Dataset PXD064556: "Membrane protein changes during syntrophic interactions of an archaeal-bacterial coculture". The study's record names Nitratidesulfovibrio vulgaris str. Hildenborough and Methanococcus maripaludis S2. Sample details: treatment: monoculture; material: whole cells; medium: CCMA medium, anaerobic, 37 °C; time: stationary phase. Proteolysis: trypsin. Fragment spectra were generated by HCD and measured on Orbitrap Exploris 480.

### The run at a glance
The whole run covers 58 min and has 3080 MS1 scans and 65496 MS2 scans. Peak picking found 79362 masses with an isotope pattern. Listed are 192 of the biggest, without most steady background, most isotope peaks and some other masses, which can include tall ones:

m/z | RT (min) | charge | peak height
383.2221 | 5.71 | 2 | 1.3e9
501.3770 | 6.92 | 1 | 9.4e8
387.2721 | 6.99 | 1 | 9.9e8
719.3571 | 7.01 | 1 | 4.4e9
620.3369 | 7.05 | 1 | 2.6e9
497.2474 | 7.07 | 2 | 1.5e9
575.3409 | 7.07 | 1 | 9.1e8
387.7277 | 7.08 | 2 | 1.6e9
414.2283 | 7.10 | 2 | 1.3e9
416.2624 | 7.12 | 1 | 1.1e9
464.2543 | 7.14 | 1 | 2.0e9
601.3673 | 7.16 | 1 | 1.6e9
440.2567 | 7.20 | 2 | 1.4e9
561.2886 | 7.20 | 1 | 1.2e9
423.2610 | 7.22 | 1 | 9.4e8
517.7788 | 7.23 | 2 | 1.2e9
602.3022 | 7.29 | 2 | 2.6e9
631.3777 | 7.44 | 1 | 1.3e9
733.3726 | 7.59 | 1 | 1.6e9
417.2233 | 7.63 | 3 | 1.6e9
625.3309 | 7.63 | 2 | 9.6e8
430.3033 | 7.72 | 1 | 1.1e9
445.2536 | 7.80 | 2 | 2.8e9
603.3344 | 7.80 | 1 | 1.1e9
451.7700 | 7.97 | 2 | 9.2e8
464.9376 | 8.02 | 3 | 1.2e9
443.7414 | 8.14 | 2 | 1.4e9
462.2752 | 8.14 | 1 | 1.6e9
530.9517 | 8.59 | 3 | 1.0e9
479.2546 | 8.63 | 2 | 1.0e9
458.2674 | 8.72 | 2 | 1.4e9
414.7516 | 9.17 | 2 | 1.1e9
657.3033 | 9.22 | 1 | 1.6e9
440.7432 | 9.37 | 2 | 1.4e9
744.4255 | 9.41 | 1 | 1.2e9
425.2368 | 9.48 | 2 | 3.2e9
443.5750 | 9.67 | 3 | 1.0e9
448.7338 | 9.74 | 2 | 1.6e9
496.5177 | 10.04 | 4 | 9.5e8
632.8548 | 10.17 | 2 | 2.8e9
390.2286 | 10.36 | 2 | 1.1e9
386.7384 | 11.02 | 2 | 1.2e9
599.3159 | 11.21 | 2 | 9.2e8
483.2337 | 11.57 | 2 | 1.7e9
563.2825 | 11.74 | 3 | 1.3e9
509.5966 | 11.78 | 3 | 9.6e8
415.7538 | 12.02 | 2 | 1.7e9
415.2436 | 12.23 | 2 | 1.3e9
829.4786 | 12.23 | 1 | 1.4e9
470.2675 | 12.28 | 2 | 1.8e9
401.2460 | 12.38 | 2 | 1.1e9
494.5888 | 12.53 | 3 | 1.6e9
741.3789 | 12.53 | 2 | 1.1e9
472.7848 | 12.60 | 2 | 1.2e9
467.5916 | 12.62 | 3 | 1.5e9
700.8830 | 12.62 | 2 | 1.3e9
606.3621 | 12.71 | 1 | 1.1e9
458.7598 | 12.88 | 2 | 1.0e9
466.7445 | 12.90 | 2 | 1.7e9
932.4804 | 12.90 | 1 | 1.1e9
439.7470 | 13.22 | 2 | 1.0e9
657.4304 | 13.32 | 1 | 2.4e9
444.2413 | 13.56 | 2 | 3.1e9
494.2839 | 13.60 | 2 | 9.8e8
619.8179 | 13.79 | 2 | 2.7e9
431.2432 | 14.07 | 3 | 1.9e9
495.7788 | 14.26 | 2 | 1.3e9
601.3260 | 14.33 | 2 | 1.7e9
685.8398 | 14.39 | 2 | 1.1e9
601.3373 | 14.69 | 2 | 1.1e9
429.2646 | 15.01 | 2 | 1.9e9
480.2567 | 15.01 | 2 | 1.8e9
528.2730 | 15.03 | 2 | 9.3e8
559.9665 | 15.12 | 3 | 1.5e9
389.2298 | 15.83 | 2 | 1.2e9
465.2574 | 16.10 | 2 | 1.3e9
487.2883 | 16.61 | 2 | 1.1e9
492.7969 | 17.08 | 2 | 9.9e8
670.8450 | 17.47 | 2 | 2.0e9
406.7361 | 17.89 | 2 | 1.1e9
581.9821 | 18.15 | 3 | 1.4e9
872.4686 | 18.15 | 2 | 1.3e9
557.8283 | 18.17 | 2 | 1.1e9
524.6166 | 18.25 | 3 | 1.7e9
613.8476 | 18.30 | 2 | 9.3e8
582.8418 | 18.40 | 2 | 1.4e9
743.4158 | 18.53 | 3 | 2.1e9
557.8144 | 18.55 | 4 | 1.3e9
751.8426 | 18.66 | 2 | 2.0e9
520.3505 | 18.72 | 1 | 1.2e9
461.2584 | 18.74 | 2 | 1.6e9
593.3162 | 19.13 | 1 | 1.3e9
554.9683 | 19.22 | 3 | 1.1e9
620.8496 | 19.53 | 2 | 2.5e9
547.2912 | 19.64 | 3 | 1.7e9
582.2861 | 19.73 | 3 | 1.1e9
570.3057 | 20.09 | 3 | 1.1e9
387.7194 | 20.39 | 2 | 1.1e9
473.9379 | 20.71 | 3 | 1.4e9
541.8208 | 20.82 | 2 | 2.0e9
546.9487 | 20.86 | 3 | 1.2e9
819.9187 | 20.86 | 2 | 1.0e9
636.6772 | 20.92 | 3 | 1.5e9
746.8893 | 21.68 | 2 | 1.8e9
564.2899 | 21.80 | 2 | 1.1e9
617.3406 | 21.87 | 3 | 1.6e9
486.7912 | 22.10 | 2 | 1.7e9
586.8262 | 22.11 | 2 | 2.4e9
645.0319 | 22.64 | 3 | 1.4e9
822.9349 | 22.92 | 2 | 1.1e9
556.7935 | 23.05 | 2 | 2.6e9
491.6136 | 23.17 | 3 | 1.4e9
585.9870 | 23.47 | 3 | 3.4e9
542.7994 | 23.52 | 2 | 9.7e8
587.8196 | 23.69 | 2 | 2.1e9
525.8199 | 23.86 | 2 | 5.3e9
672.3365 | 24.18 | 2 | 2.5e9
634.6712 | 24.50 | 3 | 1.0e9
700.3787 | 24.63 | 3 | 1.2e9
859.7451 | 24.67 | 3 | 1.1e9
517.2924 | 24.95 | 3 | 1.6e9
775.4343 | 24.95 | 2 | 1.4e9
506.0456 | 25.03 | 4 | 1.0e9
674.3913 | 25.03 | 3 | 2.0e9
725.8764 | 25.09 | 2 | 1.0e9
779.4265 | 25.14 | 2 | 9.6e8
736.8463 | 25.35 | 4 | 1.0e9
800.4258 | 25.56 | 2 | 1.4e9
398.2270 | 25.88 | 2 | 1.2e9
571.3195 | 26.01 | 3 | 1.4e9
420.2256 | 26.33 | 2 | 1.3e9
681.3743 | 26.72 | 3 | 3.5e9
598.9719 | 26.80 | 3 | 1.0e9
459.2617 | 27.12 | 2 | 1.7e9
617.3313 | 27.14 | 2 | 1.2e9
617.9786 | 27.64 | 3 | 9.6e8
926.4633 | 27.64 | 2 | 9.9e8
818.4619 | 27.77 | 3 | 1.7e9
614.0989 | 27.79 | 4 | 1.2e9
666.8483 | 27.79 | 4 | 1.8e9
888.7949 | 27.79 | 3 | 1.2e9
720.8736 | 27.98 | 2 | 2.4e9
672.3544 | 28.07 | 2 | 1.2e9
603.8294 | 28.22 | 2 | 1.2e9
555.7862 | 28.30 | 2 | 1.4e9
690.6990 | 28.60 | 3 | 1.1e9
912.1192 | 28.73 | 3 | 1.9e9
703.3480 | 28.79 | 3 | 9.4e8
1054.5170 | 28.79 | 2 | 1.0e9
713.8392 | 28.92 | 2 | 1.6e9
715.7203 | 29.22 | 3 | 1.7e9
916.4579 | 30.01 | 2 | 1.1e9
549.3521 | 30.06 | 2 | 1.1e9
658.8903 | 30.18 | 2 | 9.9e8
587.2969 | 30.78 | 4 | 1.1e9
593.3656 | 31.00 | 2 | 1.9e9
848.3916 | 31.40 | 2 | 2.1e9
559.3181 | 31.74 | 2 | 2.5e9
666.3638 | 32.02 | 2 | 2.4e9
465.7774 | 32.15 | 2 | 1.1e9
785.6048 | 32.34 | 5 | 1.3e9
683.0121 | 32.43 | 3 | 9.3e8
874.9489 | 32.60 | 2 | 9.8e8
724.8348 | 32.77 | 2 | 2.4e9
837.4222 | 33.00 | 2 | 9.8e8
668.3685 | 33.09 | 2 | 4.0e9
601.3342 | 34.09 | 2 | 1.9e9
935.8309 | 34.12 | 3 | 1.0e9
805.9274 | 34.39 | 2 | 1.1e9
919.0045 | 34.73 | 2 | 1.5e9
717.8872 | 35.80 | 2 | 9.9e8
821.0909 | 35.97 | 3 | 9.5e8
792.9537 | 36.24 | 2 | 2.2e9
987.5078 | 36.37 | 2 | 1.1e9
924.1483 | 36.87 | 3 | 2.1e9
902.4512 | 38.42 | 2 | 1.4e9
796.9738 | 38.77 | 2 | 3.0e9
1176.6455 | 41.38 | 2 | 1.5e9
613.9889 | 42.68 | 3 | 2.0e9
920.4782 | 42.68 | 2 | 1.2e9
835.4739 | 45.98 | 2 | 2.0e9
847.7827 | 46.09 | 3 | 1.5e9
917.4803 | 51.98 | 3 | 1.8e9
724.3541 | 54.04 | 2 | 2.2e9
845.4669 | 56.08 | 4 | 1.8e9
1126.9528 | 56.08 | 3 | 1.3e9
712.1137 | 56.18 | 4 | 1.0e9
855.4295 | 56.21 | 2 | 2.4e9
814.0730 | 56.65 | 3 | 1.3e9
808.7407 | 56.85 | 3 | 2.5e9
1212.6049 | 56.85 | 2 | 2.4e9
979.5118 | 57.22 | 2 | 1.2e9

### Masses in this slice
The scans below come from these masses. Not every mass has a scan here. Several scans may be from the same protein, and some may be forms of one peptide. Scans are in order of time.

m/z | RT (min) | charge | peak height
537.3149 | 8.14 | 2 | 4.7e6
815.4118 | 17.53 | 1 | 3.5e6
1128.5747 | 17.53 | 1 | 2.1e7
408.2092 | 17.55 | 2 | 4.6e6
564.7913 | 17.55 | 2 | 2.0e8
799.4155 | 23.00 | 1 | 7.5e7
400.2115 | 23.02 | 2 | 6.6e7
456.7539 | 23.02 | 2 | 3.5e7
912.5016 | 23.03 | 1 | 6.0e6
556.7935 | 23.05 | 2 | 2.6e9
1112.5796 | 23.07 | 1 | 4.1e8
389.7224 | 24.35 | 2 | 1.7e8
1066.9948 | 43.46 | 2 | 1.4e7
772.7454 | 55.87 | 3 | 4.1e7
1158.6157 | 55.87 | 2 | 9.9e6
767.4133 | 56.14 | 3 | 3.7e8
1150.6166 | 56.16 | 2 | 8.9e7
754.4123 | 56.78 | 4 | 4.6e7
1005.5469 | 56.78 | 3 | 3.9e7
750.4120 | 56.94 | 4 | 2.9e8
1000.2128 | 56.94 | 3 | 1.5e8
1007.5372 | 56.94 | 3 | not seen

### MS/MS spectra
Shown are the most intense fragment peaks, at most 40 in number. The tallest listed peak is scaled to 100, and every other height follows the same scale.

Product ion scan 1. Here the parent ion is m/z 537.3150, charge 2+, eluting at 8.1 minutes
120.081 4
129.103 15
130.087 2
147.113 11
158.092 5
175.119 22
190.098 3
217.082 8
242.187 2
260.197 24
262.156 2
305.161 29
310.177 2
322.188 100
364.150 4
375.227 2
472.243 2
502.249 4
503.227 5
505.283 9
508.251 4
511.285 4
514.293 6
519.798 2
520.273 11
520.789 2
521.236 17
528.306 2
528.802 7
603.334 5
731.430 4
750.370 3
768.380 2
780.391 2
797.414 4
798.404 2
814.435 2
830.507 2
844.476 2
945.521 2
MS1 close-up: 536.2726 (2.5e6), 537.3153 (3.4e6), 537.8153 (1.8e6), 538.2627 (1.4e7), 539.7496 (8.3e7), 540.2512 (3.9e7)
First choice: KTIK(ac)ADDLK (90%)
Assignments:
y1-H2O 129.103
y1-NH3 130.087
y1 147.113
y2-H2O 242.187
y2 260.197
y3 375.227
y4-H2O 472.243
p-H2O^2 528.306
p-NH3^2 528.802
b7-NH3 797.414
b7 814.435
y7 844.476
y8 945.521

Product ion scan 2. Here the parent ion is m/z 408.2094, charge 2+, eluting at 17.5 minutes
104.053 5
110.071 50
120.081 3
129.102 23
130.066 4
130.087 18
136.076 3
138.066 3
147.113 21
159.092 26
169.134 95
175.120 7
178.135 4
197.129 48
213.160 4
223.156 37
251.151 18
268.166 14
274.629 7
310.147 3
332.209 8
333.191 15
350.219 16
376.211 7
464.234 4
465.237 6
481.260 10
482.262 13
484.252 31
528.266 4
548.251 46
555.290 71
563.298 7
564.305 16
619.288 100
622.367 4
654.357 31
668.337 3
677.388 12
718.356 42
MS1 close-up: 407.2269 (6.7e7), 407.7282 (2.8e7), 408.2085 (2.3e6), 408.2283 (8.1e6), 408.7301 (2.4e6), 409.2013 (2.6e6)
First choice: PVAPM(ox)ER (90%)
Assignments:
imm. M 104.053
a2 169.134
y1 175.120
b2 197.129
b3 268.166
y4^2 274.629
y5^2 310.147
p-CH4SO^2 376.211
y4-CH4SO 484.252
y4 548.251
y5-CH4SO 555.290
y5 619.288
y6-CH4SO 654.357
y6 718.356

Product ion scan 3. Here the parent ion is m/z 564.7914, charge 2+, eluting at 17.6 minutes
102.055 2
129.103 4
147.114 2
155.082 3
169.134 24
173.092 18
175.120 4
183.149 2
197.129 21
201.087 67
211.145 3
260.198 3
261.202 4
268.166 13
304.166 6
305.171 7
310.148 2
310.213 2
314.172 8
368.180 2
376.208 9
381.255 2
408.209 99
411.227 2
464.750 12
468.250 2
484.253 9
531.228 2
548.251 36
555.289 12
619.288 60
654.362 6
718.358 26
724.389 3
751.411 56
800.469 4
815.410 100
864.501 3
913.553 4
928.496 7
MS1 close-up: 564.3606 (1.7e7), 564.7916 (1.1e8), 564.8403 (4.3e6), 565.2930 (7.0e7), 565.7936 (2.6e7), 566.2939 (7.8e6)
Compared with scan 2, this peptide measures about 313.16 Da heavier. The two peak together, so the shorter may have broken off the longer in the ion source. The peaks in common include that scan's y1, y4, y5, y5^2 and y6.
First choice: AELPVAPM(ox)ER (99%)
Assignments:
imm. E 102.055
int PV-CO 169.134
a2 173.092
y1 175.120
int LP-CO 183.149
int PV 197.129
b2 201.087
int LP 211.145
int PVA 268.166
y2 304.166
y5^2 310.148
int LPV 310.213
b3 314.172
y7-CH4SO^2 376.208
y7^2 408.209
b4 411.227
y8^2 464.750
y4-CH4SO 484.253
y4-NH3 531.228
y4 548.251
y5-CH4SO 555.289
y5 619.288
y6-CH4SO 654.362
y6 718.358
y7-CH4SO 751.411
y7 815.410
y8-CH4SO 864.501
y8 928.496

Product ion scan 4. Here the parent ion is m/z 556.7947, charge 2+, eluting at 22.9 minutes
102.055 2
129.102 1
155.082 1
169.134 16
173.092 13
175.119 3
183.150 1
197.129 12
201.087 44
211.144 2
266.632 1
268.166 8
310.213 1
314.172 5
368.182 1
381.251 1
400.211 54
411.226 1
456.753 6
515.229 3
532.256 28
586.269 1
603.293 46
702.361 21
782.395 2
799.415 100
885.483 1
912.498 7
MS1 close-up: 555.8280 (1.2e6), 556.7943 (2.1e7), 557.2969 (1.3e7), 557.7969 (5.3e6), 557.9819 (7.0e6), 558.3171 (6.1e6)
Against scan 3, the neutral mass is about 15.99 Da lighter. The peaks in common include that scan's b2, b3, b4 and y1. Shifted by that mass, divided by the ion's charge: that scan's y4 to 532.256, y5 to 603.293, y6 to 702.361, y7 to 799.415, y7^2 to 400.211.
First choice: AELPVAPMER (99%)
Assignments:
imm. E 102.055
int PV-CO 169.134
a2 173.092
y1 175.119
int LP-CO 183.150
int PV 197.129
b2 201.087
int LP 211.144
int PVA 268.166
int LPV 310.213
b3 314.172
int LPVA 381.251
y7^2 400.211
b4 411.226
y8^2 456.753
y4-NH3 515.229
y4 532.256
y5-NH3 586.269
y5 603.293
y6 702.361
y7-NH3 782.395
y7 799.415
y8 912.498

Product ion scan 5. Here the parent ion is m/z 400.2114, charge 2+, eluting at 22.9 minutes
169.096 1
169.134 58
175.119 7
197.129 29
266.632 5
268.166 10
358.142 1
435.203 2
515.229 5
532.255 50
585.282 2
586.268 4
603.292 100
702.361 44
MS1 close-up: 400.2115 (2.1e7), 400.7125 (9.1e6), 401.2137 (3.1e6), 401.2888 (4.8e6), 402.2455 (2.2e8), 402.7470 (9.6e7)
Relative to scan 2, the neutral mass is about 16.00 Da lighter. Shared peaks include scan 2's b2, b3 and y1. Shifted by that mass, divided by the ion's charge: that scan's y4 to 532.255, y4^2 to 266.632, y5 to 603.292, y6 to 702.361.
First choice: PVAPMER (99%)
Assignments:
int AP 169.096
a2 169.134
y1 175.119
b2 197.129
y4^2 266.632
b3 268.166
int PME 358.142
y3 435.203
y4-NH3 515.229
y4 532.255
y5-H2O 585.282
y5-NH3 586.268
y5 603.292
y6 702.361

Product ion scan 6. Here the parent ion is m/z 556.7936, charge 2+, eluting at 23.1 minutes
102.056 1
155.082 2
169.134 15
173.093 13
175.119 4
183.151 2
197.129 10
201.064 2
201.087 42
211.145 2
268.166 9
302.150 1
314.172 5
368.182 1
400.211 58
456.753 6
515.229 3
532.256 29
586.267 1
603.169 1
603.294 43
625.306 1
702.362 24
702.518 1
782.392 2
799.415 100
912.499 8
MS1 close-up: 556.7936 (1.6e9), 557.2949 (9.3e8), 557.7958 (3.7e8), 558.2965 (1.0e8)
The same precursor as scan 4 and at about the same time. The peaks in common include scan 4's y1, y4, y5, y6, y7, y7^2, y8 and y8^2.
First choice: AELPVAPMER (99%)
Assignments:
imm. E 102.056
int PV-CO 169.134
a2 173.093
y1 175.119
int LP-CO 183.151
int PV 197.129
b2 201.087
int LP 211.145
int PVA 268.166
y5^2 302.150
b3 314.172
y7^2 400.211
y8^2 456.753
y4-NH3 515.229
y4 532.256
y5-NH3 586.267
y5 603.294
int PVAPME 625.306
y6 702.362
y7-NH3 782.392
y7 799.415
y8 912.499

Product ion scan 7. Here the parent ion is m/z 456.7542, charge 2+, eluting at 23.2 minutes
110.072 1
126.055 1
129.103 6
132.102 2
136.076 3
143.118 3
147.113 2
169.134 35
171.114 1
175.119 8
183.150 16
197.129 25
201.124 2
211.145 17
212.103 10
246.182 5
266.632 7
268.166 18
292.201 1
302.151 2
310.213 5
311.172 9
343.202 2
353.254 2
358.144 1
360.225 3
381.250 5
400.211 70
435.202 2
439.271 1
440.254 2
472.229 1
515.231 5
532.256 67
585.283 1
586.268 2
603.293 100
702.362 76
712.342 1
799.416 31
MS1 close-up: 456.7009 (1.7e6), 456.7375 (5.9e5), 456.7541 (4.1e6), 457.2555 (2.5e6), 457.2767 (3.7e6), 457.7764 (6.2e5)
Against scan 5, this peptide measures about 113.09 Da heavier. The two peak together, so the shorter may have broken off the longer in the ion source. Recurring here: scan 5's y1, y3, y4, y4^2, y5 and y6. Moved by the same mass: scan 5's b2 to 310.213 (b3 here), b3 to 381.250 (b4 here).
First choice: LPVAPMER (99%)
Assignments:
int VA-CO 143.118
int PV-CO 169.134
int VA 171.114
y1 175.119
a2 183.150
int PV 197.129
b2 211.145
y4^2 266.632
int PVA 268.166
b3-H2O 292.201
y5^2 302.151
b3 310.213
a4 353.254
int PME 358.144
b4 381.250
y7^2 400.211
y3 435.202
y4-NH3 515.231
y4 532.256
y5-H2O 585.283
y5-NH3 586.268
y5 603.293
y6 702.362
y7 799.416

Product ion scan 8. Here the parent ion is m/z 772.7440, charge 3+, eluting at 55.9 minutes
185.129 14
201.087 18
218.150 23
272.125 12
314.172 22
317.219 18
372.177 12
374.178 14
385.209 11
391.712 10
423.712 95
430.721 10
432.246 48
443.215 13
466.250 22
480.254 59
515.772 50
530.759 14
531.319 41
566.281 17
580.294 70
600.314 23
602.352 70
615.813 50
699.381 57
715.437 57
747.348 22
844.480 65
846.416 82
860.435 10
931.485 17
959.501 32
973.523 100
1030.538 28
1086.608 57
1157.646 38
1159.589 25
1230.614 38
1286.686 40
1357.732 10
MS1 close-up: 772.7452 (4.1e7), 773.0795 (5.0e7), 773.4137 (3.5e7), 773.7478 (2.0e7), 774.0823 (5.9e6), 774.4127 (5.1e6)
First choice: VSRDAAVM(ox)LAEALEEIAVDVAK (99%)
Assignments:
int LA 185.129
int AE 201.087
y2 218.150
int AEA 272.125
int LAE 314.172
y3 317.219
int LEE 372.177
int LAEA 385.209
b8^2 423.712
y4 432.246
int EALE 443.215
b9^2 480.254
b10^2 515.772
y5 531.319
b11^2 580.294
b6 600.314
y6 602.352
b12^2 615.813
b7 699.381
y7 715.437
y8 844.480
b8 846.416
b9 959.501
y9 973.523
b10 1030.538
y10 1086.608
y11 1157.646
b11 1159.589
b12 1230.614
y12 1286.686
y13 1357.732

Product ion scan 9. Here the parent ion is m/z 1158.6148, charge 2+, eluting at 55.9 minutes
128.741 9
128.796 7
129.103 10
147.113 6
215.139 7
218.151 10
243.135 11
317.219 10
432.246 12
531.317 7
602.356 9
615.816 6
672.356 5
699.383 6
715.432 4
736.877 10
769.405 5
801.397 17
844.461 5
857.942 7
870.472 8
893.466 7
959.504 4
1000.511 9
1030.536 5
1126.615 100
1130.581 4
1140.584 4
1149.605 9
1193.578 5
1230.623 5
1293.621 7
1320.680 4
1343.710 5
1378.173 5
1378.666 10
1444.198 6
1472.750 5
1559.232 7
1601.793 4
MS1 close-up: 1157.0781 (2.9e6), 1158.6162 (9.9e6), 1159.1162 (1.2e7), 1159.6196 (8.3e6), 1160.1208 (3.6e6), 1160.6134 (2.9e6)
The same neutral mass as scan 8, in a different charge state and at about the same time. Recurring here: that scan's b12, b12^2, y2, y3, y4, y5, y6 and y7.
First choice: VSRDAAVM(ox)LAEALEEIAVDVAK (99%)
Assignments:
y1-H2O 129.103
y1 147.113
int LE-CO 215.139
y2 218.151
int LE 243.135
y3 317.219
y4 432.246
y5 531.317
y6 602.356
b12^2 615.816
b13^2 672.356
b7 699.383
y7 715.432
b14^2 736.877
b15^2 801.397
b16^2 857.942
b17^2 893.466
b9 959.504
b19^2 1000.511
b10 1030.536
p-CH4SO^2 1126.615
p-H2O^2 1149.605
b12 1230.623
b13 1343.710
b14 1472.750
b15 1601.793

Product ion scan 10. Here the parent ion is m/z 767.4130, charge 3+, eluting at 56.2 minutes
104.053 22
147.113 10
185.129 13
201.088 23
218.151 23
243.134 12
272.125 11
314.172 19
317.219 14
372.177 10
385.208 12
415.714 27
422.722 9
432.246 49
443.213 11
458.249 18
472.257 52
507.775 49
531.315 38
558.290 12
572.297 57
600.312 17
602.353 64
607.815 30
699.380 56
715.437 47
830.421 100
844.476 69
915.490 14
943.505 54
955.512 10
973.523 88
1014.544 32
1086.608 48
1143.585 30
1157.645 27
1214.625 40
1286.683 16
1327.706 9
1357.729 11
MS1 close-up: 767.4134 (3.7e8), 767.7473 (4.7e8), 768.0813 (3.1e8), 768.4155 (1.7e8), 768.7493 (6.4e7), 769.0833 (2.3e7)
Against scan 8, the neutral mass is about 15.99 Da lighter. Recurring here: that scan's y6, y7, y8, y9, y10, y11, y12 and y13. Moved by the same mass, divided by the ion's charge: scan 8's b8 to 830.421, b8^2 to 415.714, b9 to 943.505, b9^2 to 472.257, b10 to 1014.544.
First choice: VSRDAAVMLAEALEEIAVDVAK (99%)
Assignments:
imm. M 104.053
y1 147.113
int LA 185.129
int AE 201.088
y2 218.151
int LE 243.134
int AEA 272.125
int LAE 314.172
y3 317.219
int LEE 372.177
int LAEA 385.208
b8^2 415.714
y4 432.246
int EALE 443.213
b9^2 472.257
b10^2 507.775
y5 531.315
b11^2 572.297
b6 600.312
y6 602.353
b12^2 607.815
b7 699.380
y7 715.437
b8 830.421
y8 844.476
b9 943.505
y9-H2O 955.512
y9 973.523
b10 1014.544
y10 1086.608
b11 1143.585
y11 1157.645
b12 1214.625
y12 1286.683
b13 1327.706
y13 1357.729

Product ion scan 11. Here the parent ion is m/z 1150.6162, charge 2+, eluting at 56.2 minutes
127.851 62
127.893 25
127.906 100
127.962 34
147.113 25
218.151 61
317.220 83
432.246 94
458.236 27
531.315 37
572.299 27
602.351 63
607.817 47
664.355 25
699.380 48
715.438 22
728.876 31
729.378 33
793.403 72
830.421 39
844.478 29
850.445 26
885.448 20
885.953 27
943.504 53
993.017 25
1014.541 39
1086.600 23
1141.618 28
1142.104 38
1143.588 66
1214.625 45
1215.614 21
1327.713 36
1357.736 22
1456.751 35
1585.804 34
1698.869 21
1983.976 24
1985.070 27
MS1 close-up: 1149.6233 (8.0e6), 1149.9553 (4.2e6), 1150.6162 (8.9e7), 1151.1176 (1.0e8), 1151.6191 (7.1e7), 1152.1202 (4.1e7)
The same neutral mass as scan 10, at another charge and at about the same time. Shared peaks include that scan's y3, y4, y5, y6, y7, y8, y10 and y13.
First choice: VSRDAAVMLAEALEEIAVDVAK (99%)
Assignments:
y1 147.113
y2 218.151
y3 317.220
y4 432.246
b4 458.236
y5 531.315
b11^2 572.299
y6 602.351
b12^2 607.817
b13^2 664.355
b7 699.380
y7 715.438
b14^2 728.876
b14^2+i 729.378
b15^2 793.403
b8 830.421
y8 844.478
b17^2 885.448
b17^2+i 885.953
b9 943.504
b10 1014.541
y10 1086.600
p-H2O^2 1141.618
p-NH3^2 1142.104
b11 1143.588
b12 1214.625
b13 1327.713
y13 1357.736
b14 1456.751
b15 1585.804
b16 1698.869

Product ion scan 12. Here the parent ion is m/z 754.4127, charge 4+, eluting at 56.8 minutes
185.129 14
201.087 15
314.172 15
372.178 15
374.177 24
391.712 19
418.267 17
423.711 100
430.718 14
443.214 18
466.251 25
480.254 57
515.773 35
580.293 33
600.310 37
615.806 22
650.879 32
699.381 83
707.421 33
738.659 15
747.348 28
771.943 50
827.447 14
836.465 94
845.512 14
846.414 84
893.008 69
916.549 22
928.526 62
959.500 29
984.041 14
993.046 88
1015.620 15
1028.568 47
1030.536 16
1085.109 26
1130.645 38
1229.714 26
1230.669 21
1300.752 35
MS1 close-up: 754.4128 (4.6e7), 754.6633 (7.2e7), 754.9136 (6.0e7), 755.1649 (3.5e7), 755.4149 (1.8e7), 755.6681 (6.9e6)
Relative to scan 9, the neutral mass is about 698.41 Da heavier. Recurring here: scan 9's b7, b9, b10 and b12^2. Moved by the same mass: that scan's y1 to 845.512 (y8 here), y2 to 916.549 (y9 here), y3 to 1015.620 (y10 here), y4 to 1130.645 (y11 here), y5 to 1229.714 (y12 here).
First choice: VSRDAAVM(ox)LAEALEEIAVDVAKEAVSLAK (99%)
Assignments:
int LA 185.129
int AE 201.087
int LAE 314.172
int LEE 372.178
y4 418.267
b8^2 423.711
int EALE 443.214
b9^2 480.254
b10^2 515.773
b11^2 580.293
b6 600.310
b12^2 615.806
y13^2 650.879
b7 699.381
y14^2 707.421
y15^2 771.943
y16^2 836.465
y8 845.512
b8 846.414
y17^2 893.008
y9 916.549
y18^2 928.526
b9 959.500
y19-H2O^2 984.041
y19^2 993.046
y10 1015.620
y20^2 1028.568
b10 1030.536
y21^2 1085.109
y11 1130.645
y12 1229.714
y13 1300.752

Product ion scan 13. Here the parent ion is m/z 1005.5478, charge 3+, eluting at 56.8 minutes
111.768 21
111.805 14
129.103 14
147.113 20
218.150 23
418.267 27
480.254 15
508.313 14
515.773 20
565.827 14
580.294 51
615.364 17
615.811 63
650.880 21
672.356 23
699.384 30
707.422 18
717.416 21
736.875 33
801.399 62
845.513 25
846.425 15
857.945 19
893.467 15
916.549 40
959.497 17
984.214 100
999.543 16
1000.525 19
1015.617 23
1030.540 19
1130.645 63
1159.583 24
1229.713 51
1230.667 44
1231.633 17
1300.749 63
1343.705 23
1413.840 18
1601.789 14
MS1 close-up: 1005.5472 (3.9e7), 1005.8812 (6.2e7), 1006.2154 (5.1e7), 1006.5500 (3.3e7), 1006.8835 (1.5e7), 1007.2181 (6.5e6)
Same neutral mass as scan 12, at another charge and at about the same time. Shared peaks include that scan's y8, y9, y10, y11, y12, y13, y13^2 and y14^2.
First choice: VSRDAAVM(ox)LAEALEEIAVDVAKEAVSLAK (99%)
Assignments:
y1-H2O 129.103
y1 147.113
y2 218.150
y4 418.267
b9^2 480.254
y10^2 508.313
b10^2 515.773
y11^2 565.827
b11^2 580.294
y12^2 615.364
b12^2 615.811
y13^2 650.880
b13^2 672.356
b7 699.384
y14^2 707.422
y7 717.416
b14^2 736.875
b15^2 801.399
y8 845.513
b16^2 857.945
b17^2 893.467
y9 916.549
b9 959.497
p-CH4SO^3 984.214
p-H2O^3 999.543
y10 1015.617
b10 1030.540
y11 1130.645
b11 1159.583
y12 1229.713
y13 1300.749
b13 1343.705
y14 1413.840
b15 1601.789

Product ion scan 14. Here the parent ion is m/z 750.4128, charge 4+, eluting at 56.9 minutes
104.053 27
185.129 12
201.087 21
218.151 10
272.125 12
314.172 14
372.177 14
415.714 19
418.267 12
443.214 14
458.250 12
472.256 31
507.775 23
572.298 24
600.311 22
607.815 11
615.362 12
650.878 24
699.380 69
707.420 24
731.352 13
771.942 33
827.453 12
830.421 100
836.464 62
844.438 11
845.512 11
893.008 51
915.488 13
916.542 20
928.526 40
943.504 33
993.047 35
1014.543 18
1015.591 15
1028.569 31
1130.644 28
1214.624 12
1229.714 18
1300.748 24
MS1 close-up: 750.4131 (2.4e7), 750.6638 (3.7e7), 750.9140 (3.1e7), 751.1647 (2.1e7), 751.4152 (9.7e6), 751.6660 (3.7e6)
Compared with scan 13, the neutral mass is about 16.00 Da lighter. Shared peaks include that scan's y8, y9, y11, y12, y12^2, y13, y13^2 and y14^2. Shifted by that mass, divided by the ion's charge: that scan's b9 to 943.504, b9^2 to 472.256, b10 to 1014.543, b10^2 to 507.775, b11^2 to 572.298.
First choice: VSRDAAVMLAEALEEIAVDVAKEAVSLAK (99%)
Assignments:
imm. M 104.053
int LA 185.129
int AE 201.087
y2 218.151
int AEA 272.125
int LAE 314.172
int LEE 372.177
b8^2 415.714
y4 418.267
int EALE 443.214
b9^2 472.256
b10^2 507.775
b11^2 572.298
b6 600.311
b12^2 607.815
y12^2 615.362
y13^2 650.878
b7 699.380
y14^2 707.420
y15^2 771.942
y16-H2O^2 827.453
b8 830.421
y16^2 836.464
y8 845.512
y17^2 893.008
y9 916.542
y18^2 928.526
b9 943.504
y19^2 993.047
b10 1014.543
y20^2 1028.569
y11 1130.644
b12 1214.624
y12 1229.714
y13 1300.748

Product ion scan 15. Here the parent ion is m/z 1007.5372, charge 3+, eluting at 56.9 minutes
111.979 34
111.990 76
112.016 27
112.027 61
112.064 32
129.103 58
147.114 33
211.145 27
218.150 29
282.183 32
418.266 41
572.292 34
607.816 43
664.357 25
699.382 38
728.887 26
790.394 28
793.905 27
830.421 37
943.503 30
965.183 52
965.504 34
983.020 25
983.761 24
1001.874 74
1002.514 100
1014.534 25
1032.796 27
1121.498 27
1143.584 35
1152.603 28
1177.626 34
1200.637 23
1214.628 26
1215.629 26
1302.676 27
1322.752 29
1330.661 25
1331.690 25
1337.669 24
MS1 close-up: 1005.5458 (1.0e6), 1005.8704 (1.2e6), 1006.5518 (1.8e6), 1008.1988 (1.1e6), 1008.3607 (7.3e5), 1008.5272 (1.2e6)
First choice: VSRDAAVMLAEALEEIAVDVAKEAVSLAK + a sodium ion in place of a proton (+21.982 Da) (site open) (40%)
Assignments:
y1-H2O 129.103
y1 147.114
y2 218.150
y4 418.266
b11^2 572.292
b12^2 607.816
b13^2 664.357
b7 699.382
b14^2 728.887
b8 830.421
b9 943.503
p-NH3^3 1001.874
b10 1014.534
b11 1143.584
b12 1214.628
b12+i 1215.629
y13 1322.752

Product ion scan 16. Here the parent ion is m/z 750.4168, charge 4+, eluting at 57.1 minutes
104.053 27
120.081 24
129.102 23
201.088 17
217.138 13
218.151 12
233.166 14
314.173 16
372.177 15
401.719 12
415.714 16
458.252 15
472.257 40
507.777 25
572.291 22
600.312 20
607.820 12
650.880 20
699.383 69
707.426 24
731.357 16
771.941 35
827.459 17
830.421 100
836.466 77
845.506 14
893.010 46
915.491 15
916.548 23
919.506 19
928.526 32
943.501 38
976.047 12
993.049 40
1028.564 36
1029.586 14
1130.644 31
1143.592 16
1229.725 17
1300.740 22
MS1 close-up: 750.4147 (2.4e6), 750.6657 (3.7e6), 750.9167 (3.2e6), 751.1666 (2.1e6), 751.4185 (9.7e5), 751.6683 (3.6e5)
The same precursor as scan 14 and at about the same time. Recurring here: scan 14's y13^2, y14^2, y15^2, y16^2, y17^2, y18^2, y19^2 and y20^2.
First choice: VSRDAAVMLAEALEEIAVDVAKEAVSLAK (90%)
Assignments:
imm. M 104.053
y1-H2O 129.102
int AE 201.088
y2 218.151
int LAE 314.173
int LEE 372.177
b8^2 415.714
b9^2 472.257
b10^2 507.777
b11^2 572.291
b6 600.312
b12^2 607.820
y13^2 650.880
b7 699.383
y14^2 707.426
y15^2 771.941
y16-H2O^2 827.459
b8 830.421
y16^2 836.466
y8 845.506
y17^2 893.010
y9 916.548
y18-H2O^2 919.506
y18^2 928.526
b9 943.501
y19^2 993.049
y20^2 1028.564
y11 1130.644
b11 1143.592
y12 1229.725
y13 1300.740

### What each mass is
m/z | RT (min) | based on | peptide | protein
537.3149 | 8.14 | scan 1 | KTIK(ac)ADDLK | a variant or close relative of HMmB
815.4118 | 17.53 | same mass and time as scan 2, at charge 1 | PVAPM(ox)ER | HMmB
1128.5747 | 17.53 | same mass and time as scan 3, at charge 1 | AELPVAPM(ox)ER | HMmB
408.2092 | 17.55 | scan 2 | PVAPM(ox)ER | HMmB
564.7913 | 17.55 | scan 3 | AELPVAPM(ox)ER | HMmB
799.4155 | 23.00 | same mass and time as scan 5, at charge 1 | PVAPMER | HMmB
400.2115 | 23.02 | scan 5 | PVAPMER | HMmB
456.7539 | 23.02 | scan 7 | LPVAPMER | HMmB
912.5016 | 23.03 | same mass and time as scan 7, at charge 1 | LPVAPMER | HMmB
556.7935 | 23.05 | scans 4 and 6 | AELPVAPMER | HMmB
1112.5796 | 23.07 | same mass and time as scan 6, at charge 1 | AELPVAPMER | HMmB
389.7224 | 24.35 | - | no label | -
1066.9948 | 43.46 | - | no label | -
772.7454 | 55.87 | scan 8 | VSRDAAVM(ox)LAEALEEIAVDVAK | HMmB
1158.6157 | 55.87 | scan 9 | VSRDAAVM(ox)LAEALEEIAVDVAK | HMmB
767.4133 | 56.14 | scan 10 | VSRDAAVMLAEALEEIAVDVAK | HMmB
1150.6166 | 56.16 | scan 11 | VSRDAAVMLAEALEEIAVDVAK | HMmB
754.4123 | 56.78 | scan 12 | VSRDAAVM(ox)LAEALEEIAVDVAKEAVSLAK | HMmB
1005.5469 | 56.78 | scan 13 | VSRDAAVM(ox)LAEALEEIAVDVAKEAVSLAK | HMmB
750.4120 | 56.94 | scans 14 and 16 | VSRDAAVMLAEALEEIAVDVAKEAVSLAK | HMmB
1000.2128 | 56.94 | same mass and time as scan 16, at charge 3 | VSRDAAVMLAEALEEIAVDVAKEAVSLAK | HMmB
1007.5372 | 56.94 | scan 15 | VSRDAAVMLAEALEEIAVDVAKEAVSLAK + a sodium ion in place of a proton (+21.982 Da) (site open) (only a guess) | HMmB, if the peptide is right

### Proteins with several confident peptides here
- Scans 1, 2, 3, 4, 5, 6, 7, 8, 9, 10, 11, 12, 13, 14 and 16: 6 peptides of Archaeal histone B (HMmB, Q6LXK3) or of its close relatives. Scan 15 may belong here too.